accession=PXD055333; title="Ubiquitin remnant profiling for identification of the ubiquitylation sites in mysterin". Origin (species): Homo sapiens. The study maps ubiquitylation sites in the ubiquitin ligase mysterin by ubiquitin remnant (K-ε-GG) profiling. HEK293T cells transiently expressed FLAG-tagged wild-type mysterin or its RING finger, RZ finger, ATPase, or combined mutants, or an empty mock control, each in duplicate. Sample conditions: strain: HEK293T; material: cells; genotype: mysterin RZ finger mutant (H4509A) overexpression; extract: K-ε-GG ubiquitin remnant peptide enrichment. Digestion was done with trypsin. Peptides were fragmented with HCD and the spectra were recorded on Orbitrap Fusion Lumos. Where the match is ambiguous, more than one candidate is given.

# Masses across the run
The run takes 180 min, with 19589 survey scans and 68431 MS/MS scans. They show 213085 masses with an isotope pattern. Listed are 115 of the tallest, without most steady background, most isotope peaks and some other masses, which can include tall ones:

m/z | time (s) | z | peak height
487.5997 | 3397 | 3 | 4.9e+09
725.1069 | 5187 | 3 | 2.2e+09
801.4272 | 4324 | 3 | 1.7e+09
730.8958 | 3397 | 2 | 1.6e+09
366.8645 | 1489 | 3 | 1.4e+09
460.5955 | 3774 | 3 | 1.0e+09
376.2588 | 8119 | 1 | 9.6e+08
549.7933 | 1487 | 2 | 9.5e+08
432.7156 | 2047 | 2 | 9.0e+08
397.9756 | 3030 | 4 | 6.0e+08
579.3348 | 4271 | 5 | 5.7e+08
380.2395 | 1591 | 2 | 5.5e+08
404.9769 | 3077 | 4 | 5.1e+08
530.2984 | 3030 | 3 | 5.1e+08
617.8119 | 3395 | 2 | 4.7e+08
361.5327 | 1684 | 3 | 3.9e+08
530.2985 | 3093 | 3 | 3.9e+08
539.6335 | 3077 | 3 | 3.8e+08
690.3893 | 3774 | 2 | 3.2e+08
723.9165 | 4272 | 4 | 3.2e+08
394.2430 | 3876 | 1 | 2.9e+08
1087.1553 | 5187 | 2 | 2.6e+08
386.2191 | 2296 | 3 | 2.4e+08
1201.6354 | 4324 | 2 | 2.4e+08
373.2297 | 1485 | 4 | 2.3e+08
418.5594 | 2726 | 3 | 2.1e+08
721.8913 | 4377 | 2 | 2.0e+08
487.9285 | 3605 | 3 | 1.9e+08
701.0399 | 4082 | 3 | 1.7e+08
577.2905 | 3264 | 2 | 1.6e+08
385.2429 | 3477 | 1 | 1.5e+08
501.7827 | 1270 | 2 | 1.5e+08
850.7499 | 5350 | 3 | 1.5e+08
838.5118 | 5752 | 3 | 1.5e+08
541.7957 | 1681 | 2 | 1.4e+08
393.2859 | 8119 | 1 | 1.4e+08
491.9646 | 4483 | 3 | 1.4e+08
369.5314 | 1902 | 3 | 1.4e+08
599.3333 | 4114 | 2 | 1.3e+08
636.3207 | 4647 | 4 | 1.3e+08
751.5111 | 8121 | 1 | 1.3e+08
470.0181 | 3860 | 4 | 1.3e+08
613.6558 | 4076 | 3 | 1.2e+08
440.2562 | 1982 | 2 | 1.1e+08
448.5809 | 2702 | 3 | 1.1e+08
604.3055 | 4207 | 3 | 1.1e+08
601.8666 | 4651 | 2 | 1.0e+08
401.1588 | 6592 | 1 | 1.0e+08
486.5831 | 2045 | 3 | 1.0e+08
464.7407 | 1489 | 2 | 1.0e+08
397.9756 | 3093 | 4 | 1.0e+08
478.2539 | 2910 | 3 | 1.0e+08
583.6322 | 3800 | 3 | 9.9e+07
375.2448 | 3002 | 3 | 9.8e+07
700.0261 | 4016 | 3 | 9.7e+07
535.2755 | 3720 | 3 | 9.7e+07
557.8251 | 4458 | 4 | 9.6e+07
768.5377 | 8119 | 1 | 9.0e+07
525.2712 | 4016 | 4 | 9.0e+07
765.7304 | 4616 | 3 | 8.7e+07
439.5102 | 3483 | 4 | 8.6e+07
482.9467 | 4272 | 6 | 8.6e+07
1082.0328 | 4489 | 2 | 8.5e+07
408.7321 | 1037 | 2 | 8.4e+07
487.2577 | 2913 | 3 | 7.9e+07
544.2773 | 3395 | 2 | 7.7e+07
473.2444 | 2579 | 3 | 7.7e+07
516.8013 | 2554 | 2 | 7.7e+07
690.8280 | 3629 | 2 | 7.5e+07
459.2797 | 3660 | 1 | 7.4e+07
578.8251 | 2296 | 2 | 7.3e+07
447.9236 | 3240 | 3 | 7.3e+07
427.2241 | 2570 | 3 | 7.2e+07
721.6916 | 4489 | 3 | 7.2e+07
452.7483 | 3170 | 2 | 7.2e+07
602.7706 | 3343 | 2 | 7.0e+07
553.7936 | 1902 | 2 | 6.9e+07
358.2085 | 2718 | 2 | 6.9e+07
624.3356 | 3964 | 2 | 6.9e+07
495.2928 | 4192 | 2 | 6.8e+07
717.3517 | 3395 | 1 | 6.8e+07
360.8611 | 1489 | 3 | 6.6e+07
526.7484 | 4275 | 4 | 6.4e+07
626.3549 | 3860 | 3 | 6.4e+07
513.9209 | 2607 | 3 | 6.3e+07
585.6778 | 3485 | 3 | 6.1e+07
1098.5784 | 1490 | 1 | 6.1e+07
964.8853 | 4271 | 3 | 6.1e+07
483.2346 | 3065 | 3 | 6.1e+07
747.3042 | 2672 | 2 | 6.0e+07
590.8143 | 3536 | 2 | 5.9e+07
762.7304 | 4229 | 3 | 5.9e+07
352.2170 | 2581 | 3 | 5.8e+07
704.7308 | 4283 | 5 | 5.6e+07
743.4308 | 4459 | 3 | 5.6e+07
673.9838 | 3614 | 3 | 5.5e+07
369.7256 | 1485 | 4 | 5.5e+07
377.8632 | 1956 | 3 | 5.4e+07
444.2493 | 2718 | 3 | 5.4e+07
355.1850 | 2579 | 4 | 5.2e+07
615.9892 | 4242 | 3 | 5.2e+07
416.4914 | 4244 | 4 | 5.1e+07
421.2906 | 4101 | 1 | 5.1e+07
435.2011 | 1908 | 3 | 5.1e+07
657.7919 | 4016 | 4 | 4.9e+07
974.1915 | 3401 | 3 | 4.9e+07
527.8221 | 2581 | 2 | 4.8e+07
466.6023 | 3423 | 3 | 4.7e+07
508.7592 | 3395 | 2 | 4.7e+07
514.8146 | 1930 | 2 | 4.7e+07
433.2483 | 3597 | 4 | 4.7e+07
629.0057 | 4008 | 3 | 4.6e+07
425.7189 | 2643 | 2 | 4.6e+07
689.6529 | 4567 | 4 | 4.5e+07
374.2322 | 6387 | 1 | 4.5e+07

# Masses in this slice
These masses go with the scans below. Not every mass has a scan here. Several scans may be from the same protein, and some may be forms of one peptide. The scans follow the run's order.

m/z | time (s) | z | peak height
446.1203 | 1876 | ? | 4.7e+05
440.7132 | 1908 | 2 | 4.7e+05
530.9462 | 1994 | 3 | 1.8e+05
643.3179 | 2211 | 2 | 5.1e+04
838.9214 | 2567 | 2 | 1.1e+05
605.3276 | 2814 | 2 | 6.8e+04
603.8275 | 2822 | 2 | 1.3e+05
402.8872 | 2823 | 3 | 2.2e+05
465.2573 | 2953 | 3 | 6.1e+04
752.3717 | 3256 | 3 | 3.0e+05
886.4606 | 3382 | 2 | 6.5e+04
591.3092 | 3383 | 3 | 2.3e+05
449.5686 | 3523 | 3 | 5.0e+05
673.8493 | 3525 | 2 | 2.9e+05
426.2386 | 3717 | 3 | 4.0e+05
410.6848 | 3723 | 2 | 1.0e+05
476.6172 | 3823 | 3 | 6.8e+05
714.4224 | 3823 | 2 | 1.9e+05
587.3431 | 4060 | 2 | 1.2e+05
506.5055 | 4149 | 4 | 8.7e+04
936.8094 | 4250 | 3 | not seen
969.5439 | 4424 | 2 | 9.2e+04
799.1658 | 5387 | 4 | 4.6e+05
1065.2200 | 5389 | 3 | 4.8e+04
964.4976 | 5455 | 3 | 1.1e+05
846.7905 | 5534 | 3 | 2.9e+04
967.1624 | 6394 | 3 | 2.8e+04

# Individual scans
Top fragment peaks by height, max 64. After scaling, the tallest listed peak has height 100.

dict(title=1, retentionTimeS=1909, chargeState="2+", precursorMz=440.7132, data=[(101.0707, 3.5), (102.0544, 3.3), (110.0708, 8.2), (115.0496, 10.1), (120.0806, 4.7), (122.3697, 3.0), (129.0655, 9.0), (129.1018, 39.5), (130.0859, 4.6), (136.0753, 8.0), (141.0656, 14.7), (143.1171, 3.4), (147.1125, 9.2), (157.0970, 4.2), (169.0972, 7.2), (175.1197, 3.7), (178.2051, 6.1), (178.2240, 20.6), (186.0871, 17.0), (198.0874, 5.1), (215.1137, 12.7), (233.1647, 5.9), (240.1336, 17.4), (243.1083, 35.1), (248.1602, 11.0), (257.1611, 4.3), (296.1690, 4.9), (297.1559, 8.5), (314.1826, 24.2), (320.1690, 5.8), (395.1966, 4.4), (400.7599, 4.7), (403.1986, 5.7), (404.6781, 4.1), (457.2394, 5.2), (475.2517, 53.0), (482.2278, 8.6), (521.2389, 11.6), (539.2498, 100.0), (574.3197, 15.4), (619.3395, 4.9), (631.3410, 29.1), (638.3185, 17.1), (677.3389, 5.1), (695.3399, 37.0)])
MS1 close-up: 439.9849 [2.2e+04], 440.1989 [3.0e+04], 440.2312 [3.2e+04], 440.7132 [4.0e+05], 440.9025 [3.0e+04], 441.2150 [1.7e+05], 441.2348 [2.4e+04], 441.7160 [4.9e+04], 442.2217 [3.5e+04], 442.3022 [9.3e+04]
Sequence: GGAGVGSM[Oxidation]TK, probability 99%
Protein: Small ribosomal subunit protein eS19 (RPS19, P39019)
Peak labels:
539.25: y5
475.25: y5-CH4SO
129.10: y1-H2O
695.34: y7
243.11: b4
631.34: y7-CH4SO
638.32: y6
186.09: b3
574.32: y6-CH4SO
215.11: a4
521.24: y5-H2O
248.16: y2
115.05: b2
147.11: y1
129.07: internal GA
482.23: y4
403.20: y9-H2O^2
130.09: y1-NH3
395.20: y3
157.10: internal GV
101.07: internal GA-CO

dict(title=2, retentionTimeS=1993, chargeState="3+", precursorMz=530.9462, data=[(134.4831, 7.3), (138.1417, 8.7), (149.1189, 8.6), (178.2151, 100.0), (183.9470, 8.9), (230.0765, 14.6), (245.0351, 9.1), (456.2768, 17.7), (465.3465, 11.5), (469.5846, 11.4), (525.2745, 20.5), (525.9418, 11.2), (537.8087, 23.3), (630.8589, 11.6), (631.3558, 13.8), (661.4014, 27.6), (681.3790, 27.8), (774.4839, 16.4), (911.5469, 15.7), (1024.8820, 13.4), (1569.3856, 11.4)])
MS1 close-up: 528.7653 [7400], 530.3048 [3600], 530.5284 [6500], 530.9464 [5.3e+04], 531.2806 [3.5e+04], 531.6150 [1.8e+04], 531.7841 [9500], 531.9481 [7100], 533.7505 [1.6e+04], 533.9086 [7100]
Sequence: DNTSVYHISGKK[GG]K, probability 45%; DNTSVYHISGK[GG]KK, probability 35%; DNTSVYHISGKKK[GG], probability 15%
Protein: Structural maintenance of chromosomes protein 4 (SMC4, Q9NTJ3)
Peak labels under the best match:
681.38: y11^2
661.40: y5
537.81: y8^2
525.27: p-NH3^3
456.28: y7^2
774.48: y6
911.55: y7
230.08: b2
631.36: y10^2 M+1
630.86: y10^2

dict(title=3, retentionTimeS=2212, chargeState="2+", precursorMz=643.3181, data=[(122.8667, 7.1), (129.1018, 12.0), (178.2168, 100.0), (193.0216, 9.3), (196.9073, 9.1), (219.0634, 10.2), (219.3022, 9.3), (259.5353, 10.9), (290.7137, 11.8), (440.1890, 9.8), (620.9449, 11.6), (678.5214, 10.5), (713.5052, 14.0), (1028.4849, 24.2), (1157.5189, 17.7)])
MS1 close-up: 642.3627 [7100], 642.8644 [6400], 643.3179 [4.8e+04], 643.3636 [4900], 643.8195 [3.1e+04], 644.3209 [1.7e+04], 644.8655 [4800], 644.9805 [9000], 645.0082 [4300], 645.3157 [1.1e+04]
Sequence: KEMMK[GG]ETFK, probability 75%; KEMMKETFK[GG], probability 10%
Protein: Dephospho-CoA kinase domain-containing protein (DCAKD, Q8WVC6)
Peak labels under the best match:
1028.48: y7
1157.52: y8
129.10: y1-H2O

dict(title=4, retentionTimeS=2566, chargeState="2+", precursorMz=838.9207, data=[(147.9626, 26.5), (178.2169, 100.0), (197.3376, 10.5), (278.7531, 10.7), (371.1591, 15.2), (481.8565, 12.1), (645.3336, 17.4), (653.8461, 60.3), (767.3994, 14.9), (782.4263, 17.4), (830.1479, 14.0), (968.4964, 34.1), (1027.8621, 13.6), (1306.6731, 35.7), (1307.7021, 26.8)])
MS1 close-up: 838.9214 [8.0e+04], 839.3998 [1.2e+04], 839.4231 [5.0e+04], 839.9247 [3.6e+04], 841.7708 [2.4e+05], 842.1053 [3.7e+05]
Sequence: SGPEPLQEGPGPK[GG]GGR, probability 60%
Protein: Coronin-7 (CORO7, P57737), if the peptide is right
Peak labels:
653.85: y12^2
1306.67: y12
968.50: y9
645.33: y12-NH3^2
782.43: y7
371.16: b4

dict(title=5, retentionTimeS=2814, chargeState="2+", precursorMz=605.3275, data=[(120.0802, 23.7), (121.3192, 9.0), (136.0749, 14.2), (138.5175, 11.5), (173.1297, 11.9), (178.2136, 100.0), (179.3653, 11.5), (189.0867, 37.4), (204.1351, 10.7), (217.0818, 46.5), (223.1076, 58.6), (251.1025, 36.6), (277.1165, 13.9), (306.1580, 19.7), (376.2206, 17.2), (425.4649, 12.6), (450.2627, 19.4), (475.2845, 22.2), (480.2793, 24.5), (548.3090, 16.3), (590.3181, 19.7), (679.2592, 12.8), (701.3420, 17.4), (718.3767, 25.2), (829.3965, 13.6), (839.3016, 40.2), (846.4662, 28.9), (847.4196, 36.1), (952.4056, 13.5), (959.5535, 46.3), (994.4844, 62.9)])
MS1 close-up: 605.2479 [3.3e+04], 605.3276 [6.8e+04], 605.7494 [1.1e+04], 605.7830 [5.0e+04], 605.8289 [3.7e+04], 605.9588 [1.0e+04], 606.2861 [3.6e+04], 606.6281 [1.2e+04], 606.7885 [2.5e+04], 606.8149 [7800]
Sequence: SYLEK[GG]VATGK, probability 99%
Protein: 26S proteasome non-ATPase regulatory subunit 7 (PSMD7, P51665)
Peak labels:
223.11: a2
959.55: y8
251.10: b2
846.47: y7
480.28: y8^2
475.28: y5
376.22: y4
136.07: Y immonium
204.14: y2
Likely interfering peptide: SEFEQNLSEK [z=2] - b2 217.08, y5 590.32, y6 718.38, y7 847.42, y8 994.48

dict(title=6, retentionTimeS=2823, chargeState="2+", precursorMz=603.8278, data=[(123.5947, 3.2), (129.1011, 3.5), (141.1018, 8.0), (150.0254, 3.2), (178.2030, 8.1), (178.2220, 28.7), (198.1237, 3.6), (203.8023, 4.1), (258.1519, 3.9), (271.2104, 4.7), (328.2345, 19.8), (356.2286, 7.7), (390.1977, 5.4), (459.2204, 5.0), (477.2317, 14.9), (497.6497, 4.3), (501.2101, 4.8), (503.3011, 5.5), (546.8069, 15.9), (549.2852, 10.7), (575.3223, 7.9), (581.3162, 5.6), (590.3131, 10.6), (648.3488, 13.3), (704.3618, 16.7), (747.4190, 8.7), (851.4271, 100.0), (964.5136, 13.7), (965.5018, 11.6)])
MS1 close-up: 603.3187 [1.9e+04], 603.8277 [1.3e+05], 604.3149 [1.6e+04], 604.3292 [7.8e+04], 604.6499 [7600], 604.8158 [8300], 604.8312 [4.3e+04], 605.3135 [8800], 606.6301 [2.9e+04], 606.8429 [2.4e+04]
Sequence: K[GG]IFNLSGGEK, probability 99%
Protein: Structural maintenance of chromosomes protein 4 (SMC4, Q9NTJ3)
Peak labels:
851.43: y8
328.23: a2
704.36: y7
477.23: y5
964.51: y9
590.31: y6
356.23: b2
503.30: b3
390.20: y4
459.22: y5-H2O
129.10: y1-H2O

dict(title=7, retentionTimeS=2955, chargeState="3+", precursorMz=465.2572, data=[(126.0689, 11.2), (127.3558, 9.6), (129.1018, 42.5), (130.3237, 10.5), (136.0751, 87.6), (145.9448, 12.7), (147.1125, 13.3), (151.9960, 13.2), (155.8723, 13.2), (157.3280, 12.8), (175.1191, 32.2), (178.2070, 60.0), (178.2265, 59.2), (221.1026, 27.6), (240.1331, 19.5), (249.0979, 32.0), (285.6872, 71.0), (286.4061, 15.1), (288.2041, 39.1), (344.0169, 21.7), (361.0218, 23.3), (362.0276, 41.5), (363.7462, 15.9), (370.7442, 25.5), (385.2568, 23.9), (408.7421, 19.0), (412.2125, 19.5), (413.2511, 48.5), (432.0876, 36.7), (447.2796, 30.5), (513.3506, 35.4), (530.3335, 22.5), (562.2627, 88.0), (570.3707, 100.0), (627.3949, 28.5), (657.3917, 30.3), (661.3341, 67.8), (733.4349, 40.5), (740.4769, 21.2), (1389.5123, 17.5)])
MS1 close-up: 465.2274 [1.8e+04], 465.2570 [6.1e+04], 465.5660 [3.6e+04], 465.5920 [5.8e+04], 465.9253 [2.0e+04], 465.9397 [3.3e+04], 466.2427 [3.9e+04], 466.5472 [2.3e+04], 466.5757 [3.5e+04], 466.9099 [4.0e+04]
Sequence: REFEVYGPIKR, probability 90%
Protein: U1 small nuclear ribonucleoprotein 70 kDa (SNRNP70, P08621)
Peak labels:
570.37: y5
562.26: b4
136.08: Y immonium
285.69: y5^2
661.33: b5
733.43: y6
513.35: y4
175.12: y1

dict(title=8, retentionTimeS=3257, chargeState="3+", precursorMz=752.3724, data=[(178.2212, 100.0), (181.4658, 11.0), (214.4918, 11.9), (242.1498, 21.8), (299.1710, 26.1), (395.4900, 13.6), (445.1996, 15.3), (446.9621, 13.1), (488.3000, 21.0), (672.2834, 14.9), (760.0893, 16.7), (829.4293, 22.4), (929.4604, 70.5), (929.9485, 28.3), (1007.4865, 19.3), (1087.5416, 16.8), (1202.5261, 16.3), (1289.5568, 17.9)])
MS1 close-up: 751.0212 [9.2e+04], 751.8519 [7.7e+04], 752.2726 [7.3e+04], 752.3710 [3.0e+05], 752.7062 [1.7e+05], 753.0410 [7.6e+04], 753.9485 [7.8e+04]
Sequence: LQGVGALGQAASDNSGPEDAK[GG]R, probability 90%
Protein: BOS complex subunit NOMO2 (NOMO2, Q5JPE7) (or a close relative)
Peak labels:
299.17: b3
829.43: y6
242.15: b2
488.30: y3
1007.49: y20^2
1289.56: y11
1202.53: y10
672.28: y12-NH3^2

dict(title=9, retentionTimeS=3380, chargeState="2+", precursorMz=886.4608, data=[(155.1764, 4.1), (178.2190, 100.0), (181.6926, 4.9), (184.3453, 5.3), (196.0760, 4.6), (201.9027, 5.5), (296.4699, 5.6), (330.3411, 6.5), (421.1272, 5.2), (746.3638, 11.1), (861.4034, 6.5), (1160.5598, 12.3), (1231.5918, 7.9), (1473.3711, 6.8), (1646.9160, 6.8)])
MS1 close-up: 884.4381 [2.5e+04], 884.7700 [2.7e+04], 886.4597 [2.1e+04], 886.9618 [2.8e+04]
Sequence: VTVAGLAGK[GG]DPVQC[Carbamidomethyl]SR, probability 90%
Protein: Parkinson disease protein 7 (PARK7, Q99497)
Peak labels:
1160.56: y9
746.36: y6
1231.59: y10
861.40: y7

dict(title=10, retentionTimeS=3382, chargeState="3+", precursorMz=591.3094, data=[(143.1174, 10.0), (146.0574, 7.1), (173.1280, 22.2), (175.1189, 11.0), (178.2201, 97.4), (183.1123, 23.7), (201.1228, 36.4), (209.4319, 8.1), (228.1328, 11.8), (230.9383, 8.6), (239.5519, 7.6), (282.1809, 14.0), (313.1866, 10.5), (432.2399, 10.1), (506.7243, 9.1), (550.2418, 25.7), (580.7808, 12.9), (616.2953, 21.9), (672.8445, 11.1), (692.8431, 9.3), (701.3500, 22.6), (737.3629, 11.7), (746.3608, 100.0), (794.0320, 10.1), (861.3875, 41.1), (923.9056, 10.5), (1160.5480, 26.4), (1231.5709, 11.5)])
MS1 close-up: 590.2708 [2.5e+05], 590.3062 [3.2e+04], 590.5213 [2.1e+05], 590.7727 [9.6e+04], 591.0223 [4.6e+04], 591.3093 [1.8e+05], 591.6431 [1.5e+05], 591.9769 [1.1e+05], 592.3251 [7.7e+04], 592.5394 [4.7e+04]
Same neutral mass as scan 9, in a different charge state and at about the same time. The peaks in common include scan 9's y6, y7, y9 and y10.
Sequence: VTVAGLAGK[GG]DPVQC[Carbamidomethyl]SR, probability 99%
Protein: Parkinson disease protein 7 (PARK7, Q99497)
Peak labels:
746.36: y6
861.39: y7
201.12: b2
1160.55: y9
550.24: y4
183.11: b2-H2O
701.35: y12^2
173.13: a2
616.30: y10^2
282.18: b3-H2O
580.78: y9^2
228.13: internal VQ
1231.57: y10
672.84: y11^2
175.12: y1
313.19: internal AGLA
692.84: y12-NH3^2

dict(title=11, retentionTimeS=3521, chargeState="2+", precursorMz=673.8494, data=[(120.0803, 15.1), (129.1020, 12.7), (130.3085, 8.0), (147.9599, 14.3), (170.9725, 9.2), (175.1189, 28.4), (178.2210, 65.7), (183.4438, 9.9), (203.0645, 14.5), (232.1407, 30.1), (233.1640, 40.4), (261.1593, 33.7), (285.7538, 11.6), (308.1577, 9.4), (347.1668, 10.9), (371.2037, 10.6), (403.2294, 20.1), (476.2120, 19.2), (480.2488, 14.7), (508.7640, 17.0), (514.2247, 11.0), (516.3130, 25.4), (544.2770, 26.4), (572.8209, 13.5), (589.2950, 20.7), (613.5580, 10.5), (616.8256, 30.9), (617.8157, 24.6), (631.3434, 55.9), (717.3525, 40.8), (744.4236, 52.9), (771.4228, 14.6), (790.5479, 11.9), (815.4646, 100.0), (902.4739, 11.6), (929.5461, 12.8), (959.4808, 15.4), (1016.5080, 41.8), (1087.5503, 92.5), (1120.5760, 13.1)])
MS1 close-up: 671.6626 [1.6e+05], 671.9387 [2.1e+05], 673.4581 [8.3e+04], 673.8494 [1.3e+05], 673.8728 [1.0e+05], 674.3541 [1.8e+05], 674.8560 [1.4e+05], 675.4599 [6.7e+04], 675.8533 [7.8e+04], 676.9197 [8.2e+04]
Sequence: SDSK[GG]ALDLLDR, probability 99%
Protein: Mitogen-activated protein kinase 3 (MAPK3, P27361)
Peak labels:
815.46: y7
631.34: y5
744.42: y6
175.12: y1
516.31: y4
403.23: y3
203.06: b2
572.82: y9^2
514.22: b4-H2O

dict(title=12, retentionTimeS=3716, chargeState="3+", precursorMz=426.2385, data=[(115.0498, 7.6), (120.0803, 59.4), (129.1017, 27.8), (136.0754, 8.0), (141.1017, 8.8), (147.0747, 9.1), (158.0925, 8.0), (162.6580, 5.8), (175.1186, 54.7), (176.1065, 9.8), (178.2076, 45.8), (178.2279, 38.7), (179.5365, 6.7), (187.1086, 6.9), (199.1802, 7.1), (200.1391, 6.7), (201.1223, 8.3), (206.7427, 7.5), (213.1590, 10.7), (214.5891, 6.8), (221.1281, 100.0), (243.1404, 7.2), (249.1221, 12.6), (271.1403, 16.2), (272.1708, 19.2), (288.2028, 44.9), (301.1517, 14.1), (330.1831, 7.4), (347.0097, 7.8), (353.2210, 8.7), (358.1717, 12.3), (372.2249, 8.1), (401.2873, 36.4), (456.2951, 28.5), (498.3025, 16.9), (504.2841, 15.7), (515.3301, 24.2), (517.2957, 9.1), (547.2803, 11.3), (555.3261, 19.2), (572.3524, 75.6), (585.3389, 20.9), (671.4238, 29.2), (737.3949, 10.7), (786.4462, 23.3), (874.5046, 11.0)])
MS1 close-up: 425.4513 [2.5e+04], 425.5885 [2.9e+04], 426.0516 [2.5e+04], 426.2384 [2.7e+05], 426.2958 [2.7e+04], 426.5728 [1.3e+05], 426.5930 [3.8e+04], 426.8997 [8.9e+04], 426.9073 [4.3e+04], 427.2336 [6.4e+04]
Sequence: TFK[GG]DVGNLLR, probability 99%
Protein: Structural maintenance of chromosomes protein 4 (SMC4, Q9NTJ3)
Peak labels:
221.13: a2
572.35: y5
120.08: F immonium
175.12: y1
288.20: y2
401.29: y3
671.42: y6
515.33: y4
786.45: y7
555.33: y5-NH3
498.30: y4-NH3
271.14: internal VGN
249.12: b2
358.17: internal K[GG]D
158.09: y1-NH3

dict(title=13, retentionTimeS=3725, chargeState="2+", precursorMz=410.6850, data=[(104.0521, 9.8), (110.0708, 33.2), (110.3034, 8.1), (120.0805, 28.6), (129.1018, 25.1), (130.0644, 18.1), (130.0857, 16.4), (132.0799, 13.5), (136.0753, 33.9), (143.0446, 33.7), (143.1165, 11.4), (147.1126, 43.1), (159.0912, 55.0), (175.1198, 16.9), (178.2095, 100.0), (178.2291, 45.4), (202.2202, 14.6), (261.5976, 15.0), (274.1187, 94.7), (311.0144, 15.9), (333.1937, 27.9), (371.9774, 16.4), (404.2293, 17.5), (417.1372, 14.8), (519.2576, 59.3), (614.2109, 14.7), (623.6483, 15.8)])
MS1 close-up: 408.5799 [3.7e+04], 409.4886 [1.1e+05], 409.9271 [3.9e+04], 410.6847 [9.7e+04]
Sequence: unassigned

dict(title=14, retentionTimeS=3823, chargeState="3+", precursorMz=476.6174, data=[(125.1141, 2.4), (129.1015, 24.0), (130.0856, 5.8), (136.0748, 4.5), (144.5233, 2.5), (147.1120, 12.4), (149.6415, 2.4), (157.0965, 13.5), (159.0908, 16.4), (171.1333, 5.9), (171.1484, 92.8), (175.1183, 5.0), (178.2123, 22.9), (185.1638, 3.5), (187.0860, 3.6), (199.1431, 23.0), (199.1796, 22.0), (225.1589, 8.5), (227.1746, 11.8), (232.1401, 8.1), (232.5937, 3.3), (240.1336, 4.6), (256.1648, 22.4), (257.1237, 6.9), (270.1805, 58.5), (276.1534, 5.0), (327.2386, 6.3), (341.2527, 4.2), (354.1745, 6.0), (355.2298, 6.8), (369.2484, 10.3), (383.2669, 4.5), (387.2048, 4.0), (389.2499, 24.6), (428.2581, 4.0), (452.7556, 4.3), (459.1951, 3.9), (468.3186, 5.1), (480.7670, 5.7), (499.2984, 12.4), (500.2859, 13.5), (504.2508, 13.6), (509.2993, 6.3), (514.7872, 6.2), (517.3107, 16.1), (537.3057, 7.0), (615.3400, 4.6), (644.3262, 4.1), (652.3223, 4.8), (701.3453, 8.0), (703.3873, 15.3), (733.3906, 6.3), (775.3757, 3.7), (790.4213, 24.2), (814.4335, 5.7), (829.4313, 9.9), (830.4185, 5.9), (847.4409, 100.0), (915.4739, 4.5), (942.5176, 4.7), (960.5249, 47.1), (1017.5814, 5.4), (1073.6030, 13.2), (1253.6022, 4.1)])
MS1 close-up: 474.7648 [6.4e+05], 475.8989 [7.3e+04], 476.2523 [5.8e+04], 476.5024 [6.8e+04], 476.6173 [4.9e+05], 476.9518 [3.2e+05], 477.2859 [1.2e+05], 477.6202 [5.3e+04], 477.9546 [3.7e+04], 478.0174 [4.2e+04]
Sequence: VVGVLLGSWQK[GG]K, probability 99%
Protein: 26S proteasome non-ATPase regulatory subunit 7 (PSMD7, P51665)
Peak labels:
847.44: y6
171.15: a2
270.18: internal GVL
960.52: y7
389.25: y2
790.42: y5
129.10: y1-H2O
199.14: b2
256.16: b3
199.18: internal LL-CO
159.09: W immonium
517.31: y3
703.39: y4
157.10: internal VG
500.29: y3-NH3
1073.60: y8
147.11: y1
499.30: y3-H2O
227.17: internal LL
369.25: internal VGVL
829.43: y6-H2O
537.31: y8^2
355.23: b4
327.24: a4
830.42: y6-NH3
130.09: y1-NH3
480.77: y7^2
468.32: b5
942.52: y7-H2O
383.27: internal GVLL
387.20: y5-NH3^2
459.20: internal GSWQ

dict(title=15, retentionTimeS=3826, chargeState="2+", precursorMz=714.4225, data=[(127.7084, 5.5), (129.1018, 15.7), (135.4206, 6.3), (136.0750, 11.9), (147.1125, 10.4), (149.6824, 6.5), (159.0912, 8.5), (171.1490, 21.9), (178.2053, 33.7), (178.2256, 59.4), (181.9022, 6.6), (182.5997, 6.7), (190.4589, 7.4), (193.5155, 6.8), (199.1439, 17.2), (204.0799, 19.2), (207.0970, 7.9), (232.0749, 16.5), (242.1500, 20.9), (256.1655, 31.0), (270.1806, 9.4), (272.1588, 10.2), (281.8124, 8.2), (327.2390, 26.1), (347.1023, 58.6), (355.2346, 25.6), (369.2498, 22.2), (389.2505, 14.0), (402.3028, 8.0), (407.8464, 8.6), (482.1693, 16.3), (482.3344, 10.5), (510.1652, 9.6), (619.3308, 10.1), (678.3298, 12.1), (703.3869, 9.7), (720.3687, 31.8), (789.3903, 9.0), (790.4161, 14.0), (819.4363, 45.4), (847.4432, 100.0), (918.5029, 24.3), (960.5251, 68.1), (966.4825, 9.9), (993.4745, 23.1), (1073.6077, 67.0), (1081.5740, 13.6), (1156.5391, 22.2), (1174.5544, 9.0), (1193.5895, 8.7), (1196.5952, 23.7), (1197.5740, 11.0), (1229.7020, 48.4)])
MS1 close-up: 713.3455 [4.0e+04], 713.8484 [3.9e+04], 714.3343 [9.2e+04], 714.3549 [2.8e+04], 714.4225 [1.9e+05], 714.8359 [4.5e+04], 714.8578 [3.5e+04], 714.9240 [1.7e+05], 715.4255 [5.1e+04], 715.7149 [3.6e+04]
The same neutral mass as scan 14, at another charge and at about the same time. Recurring here: scan 14's b4, y1, y2, y4, y5, y6, y7 and y8.
Sequence: VVGVLLGSWQK[GG]K, probability 99%
Protein: 26S proteasome non-ATPase regulatory subunit 7 (PSMD7, P51665)
Peak labels:
847.44: y6
960.53: y7
1073.61: y8
1229.70: y10
256.17: b3
327.24: a4
355.23: b4
369.25: internal VGVL
171.15: a2
199.14: b2
129.10: y1-H2O
790.42: y5
389.25: y2
147.11: y1
703.39: y4
270.18: internal GVL
159.09: W immonium

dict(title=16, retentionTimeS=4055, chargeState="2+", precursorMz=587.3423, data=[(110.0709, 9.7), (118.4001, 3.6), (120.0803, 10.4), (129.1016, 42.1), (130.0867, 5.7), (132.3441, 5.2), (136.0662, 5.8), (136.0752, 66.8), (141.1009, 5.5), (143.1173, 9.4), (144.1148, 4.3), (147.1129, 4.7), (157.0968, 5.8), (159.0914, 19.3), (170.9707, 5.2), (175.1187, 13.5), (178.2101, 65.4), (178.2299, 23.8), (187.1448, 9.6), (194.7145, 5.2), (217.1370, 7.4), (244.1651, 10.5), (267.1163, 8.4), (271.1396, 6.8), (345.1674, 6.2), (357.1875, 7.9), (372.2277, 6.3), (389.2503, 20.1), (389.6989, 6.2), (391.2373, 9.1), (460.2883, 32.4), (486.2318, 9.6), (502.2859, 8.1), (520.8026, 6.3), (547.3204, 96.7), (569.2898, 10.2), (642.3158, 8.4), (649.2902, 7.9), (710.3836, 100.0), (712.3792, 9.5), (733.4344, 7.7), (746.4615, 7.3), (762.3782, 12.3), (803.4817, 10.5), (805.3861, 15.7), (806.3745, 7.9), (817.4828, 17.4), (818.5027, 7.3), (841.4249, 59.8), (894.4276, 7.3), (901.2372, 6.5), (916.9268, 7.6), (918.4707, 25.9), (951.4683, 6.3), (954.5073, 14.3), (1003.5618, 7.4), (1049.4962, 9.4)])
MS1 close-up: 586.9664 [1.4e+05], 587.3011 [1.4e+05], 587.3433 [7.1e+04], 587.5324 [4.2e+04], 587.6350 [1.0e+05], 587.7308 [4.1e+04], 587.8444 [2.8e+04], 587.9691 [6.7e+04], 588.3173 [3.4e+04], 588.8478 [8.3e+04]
Sequence: VAWAK[GG]LFPK, probability 85%
Protein: Mitogen-activated protein kinase 3 (MAPK3, P27361)
Peak labels:
129.10: y1-H2O
159.09: W immonium
817.48: y6
244.17: y2
120.08: F immonium
143.12: a2
391.24: y3
502.29: y7^2
357.19: b3
1003.56: y7
746.46: y5
130.09: y1-NH3
147.11: y1

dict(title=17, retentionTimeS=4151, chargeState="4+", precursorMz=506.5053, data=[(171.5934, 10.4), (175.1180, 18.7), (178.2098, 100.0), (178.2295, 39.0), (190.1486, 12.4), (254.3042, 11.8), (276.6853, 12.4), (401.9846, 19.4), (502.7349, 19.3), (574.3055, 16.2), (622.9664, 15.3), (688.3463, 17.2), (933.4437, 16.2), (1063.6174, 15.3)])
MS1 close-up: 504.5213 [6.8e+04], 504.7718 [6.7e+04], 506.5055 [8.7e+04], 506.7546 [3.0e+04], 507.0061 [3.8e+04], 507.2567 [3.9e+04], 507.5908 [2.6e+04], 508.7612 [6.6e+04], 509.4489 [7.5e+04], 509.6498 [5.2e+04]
Sequence: GIAAGMK[GG]YLANMNYVHR, probability 90%
Protein: Ephrin type-A receptor 2 (EPHA2, P29317)
Peak labels:
502.73: y8^2
175.12: y1
688.35: y5
574.31: y4

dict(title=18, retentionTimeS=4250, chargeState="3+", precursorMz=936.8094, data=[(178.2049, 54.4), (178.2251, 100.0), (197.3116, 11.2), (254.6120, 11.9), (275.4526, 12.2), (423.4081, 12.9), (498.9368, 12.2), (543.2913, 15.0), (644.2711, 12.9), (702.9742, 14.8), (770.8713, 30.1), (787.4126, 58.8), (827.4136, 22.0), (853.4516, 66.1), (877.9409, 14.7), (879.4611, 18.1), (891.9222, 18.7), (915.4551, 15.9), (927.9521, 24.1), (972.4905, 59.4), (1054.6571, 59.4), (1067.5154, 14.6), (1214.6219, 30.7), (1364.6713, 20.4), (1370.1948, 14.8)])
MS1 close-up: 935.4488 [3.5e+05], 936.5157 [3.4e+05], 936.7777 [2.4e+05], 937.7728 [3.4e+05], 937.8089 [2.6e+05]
Sequence: RTEGVGPGVPGEVEMVK[GG]GQPFDVGPR, probability 90%
Protein: Mitogen-activated protein kinase 3 (MAPK3, P27361)
Peak labels:
853.45: b9
972.49: y9
787.41: y7
1214.62: y10
1364.67: b14
915.46: y8
543.29: b5

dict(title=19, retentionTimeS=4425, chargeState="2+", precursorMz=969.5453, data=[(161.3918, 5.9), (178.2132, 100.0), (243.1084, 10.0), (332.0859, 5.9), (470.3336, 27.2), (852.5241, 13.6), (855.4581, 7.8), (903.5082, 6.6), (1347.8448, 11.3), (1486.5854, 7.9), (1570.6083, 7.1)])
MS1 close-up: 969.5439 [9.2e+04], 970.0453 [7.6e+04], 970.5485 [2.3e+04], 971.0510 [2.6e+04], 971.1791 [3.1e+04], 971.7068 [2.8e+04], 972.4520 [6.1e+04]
Sequence: NQLSSQK[GG]SVPWVPILK, probability 60%
Protein: Sialin (SLC17A5, Q9NRA2), if the peptide is right
Peak labels:
470.33: y4
852.52: y7
243.11: b2
903.51: y15-H2O^2

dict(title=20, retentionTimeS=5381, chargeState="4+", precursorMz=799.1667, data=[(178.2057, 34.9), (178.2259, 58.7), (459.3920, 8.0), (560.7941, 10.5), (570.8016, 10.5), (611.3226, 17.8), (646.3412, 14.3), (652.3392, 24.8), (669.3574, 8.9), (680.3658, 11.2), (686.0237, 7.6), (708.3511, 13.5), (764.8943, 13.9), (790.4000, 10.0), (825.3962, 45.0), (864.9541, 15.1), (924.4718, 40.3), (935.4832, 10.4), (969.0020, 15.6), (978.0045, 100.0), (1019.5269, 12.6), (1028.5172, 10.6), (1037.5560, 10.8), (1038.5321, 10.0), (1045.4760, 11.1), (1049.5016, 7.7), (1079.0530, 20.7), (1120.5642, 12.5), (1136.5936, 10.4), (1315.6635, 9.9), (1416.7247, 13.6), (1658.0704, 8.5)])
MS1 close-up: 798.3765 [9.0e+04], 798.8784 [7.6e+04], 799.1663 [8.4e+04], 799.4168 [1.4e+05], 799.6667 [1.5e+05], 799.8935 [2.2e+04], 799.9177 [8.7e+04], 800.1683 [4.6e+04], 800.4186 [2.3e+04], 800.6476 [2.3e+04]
Sequence: VPAEGLEEVLTTPETVLTGHTEK[GG]IC[Carbamidomethyl]SLR, probability 90%
Protein: Coronin-7 (CORO7, P57737)
Peak labels:
978.00: y16^2
825.40: b8
924.47: b9
652.34: y16^3
1079.05: y18^2
969.00: y16-H2O^2
864.95: y14^2
764.89: y12^2
708.35: y11^2
1019.53: y7
1120.56: y8
1037.56: b10
1028.52: y17^2
560.79: y8^2
686.02: y17^3

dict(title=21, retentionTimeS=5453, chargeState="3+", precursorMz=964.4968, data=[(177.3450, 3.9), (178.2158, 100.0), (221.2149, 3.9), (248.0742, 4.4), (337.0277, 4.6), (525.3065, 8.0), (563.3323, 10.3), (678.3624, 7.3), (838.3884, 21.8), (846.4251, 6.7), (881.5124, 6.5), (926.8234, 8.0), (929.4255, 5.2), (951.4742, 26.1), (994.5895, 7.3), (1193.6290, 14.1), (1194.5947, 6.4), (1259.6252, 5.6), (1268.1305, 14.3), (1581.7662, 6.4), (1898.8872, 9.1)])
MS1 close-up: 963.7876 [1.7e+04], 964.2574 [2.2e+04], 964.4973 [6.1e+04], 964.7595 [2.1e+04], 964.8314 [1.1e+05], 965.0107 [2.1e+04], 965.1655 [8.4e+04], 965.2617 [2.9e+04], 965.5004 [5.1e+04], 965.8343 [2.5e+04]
Sequence: DLKPSNLLLNTTC[Carbamidomethyl]DLK[GG]IC[Carbamidomethyl]DFGLAR, probability 45%; DLKPSNLLINTTC[Carbamidomethyl]DLK[GG]IC[Carbamidomethyl]DFGLAR, probability 45%
Protein: Mitogen-activated protein kinase 3 (MAPK3, P27361) (or a close relative)
Peak labels under the best match:
951.47: y8
838.39: y7
1268.13: y21^2
1193.63: y9
563.33: y5
525.31: internal PSNLL
678.36: y6
994.59: b9
881.51: b8
1581.77: y12
1259.63: y21-NH3^2

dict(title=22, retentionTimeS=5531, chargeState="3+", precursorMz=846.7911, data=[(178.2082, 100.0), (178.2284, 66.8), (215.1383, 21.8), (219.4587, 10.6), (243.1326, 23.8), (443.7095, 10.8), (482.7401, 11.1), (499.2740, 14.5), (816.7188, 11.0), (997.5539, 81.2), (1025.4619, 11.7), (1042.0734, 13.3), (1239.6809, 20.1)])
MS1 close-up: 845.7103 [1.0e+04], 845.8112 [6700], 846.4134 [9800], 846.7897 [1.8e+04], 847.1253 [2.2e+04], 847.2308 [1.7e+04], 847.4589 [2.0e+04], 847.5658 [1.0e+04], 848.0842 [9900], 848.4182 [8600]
Sequence: EIVDPLYGIAEVEIPNIQK[GG]QR, probability 60%
Protein: Rho GTPase-activating protein 17 (ARHGAP17, Q68EM7), if the peptide is right
Peak labels:
997.55: y7
243.13: b2
215.14: a2
1239.68: y9
499.27: y7^2

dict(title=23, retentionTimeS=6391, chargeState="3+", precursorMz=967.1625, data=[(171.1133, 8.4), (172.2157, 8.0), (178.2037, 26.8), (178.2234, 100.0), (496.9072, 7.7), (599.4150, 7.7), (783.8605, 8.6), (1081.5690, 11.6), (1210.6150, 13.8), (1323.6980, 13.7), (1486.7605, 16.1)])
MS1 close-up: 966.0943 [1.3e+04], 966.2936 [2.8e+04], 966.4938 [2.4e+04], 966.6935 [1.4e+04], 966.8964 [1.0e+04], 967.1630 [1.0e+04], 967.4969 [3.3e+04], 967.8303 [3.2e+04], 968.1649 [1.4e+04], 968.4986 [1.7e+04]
Sequence: AVVGEEALTSDDLLYLEFLQK[GG]FER, probability 60%
Protein: V-type proton ATPase subunit B, brain isoform (ATP6V1B2, P21281), if the peptide is right
Peak labels:
1486.76: y10
1210.62: y8
1323.70: y9
1081.57: y7
171.11: b2

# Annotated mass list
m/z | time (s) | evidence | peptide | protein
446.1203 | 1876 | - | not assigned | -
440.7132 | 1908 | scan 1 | GGAGVGSM[Oxidation]TK | RPS19
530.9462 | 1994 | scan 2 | DNTSVYHISGKK[GG]K (site uncertain) | SMC4
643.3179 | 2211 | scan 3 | KEMMK[GG]ETFK (site uncertain) | DCAKD
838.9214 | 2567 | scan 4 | SGPEPLQEGPGPK[GG]GGR (uncertain) | CORO7, if the peptide is right
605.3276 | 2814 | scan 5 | SYLEK[GG]VATGK | PSMD7
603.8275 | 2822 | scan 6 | K[GG]IFNLSGGEK | SMC4
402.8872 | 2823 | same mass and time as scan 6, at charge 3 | K[GG]IFNLSGGEK | SMC4
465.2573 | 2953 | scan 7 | REFEVYGPIKR | SNRNP70
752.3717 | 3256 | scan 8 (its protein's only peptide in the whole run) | LQGVGALGQAASDNSGPEDAK[GG]R | NOMO2 (or a close relative) (rests on one peptide)
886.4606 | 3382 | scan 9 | VTVAGLAGK[GG]DPVQC[Carbamidomethyl]SR | PARK7
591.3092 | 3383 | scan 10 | VTVAGLAGK[GG]DPVQC[Carbamidomethyl]SR | PARK7
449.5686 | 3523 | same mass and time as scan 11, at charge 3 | SDSK[GG]ALDLLDR | MAPK3
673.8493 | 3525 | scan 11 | SDSK[GG]ALDLLDR | MAPK3
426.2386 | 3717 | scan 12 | TFK[GG]DVGNLLR | SMC4
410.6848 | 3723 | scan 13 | not assigned | -
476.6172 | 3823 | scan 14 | VVGVLLGSWQK[GG]K | PSMD7
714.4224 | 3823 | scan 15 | VVGVLLGSWQK[GG]K | PSMD7
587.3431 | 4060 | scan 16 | VAWAK[GG]LFPK | MAPK3
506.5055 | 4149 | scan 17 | GIAAGMK[GG]YLANMNYVHR | EPHA2
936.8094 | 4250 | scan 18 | RTEGVGPGVPGEVEMVK[GG]GQPFDVGPR | MAPK3
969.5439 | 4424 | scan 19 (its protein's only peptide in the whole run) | NQLSSQK[GG]SVPWVPILK (uncertain) | SLC17A5, if the peptide is right (rests on one peptide)
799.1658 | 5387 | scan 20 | VPAEGLEEVLTTPETVLTGHTEK[GG]IC[Carbamidomethyl]SLR | CORO7
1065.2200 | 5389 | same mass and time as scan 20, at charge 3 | VPAEGLEEVLTTPETVLTGHTEK[GG]IC[Carbamidomethyl]SLR | CORO7
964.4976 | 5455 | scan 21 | DLKPSNLLLNTTC[Carbamidomethyl]DLK[GG]IC[Carbamidomethyl]DFGLAR (I or L uncertain) | MAPK3 (or a close relative)
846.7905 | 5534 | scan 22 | EIVDPLYGIAEVEIPNIQK[GG]QR (uncertain) | ARHGAP17, if the peptide is right
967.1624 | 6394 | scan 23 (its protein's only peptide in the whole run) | AVVGEEALTSDDLLYLEFLQK[GG]FER (uncertain) | ATP6V1B2, if the peptide is right (rests on one peptide)

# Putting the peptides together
- Scans 2, 6 and 12: 3 peptides of Structural maintenance of chromosomes protein 4 (SMC4, Q9NTJ3). These scans cover residues 192-214 and 1187-1196 of its 1288 residues.
- Scans 5, 14 and 15: 2 peptides of 26S proteasome non-ATPase regulatory subunit 7 (PSMD7, P51665). These scans cover residues 35-46 and 210-219 of its 324 residues.
- Scans 11, 16, 18 and 21: 4 peptides of Mitogen-activated protein kinase 3 (MAPK3, P27361). These scans cover residues 16-41, 166-189 and 290-309 of its 379 residues. 1 of the peptides could also come from a close relative.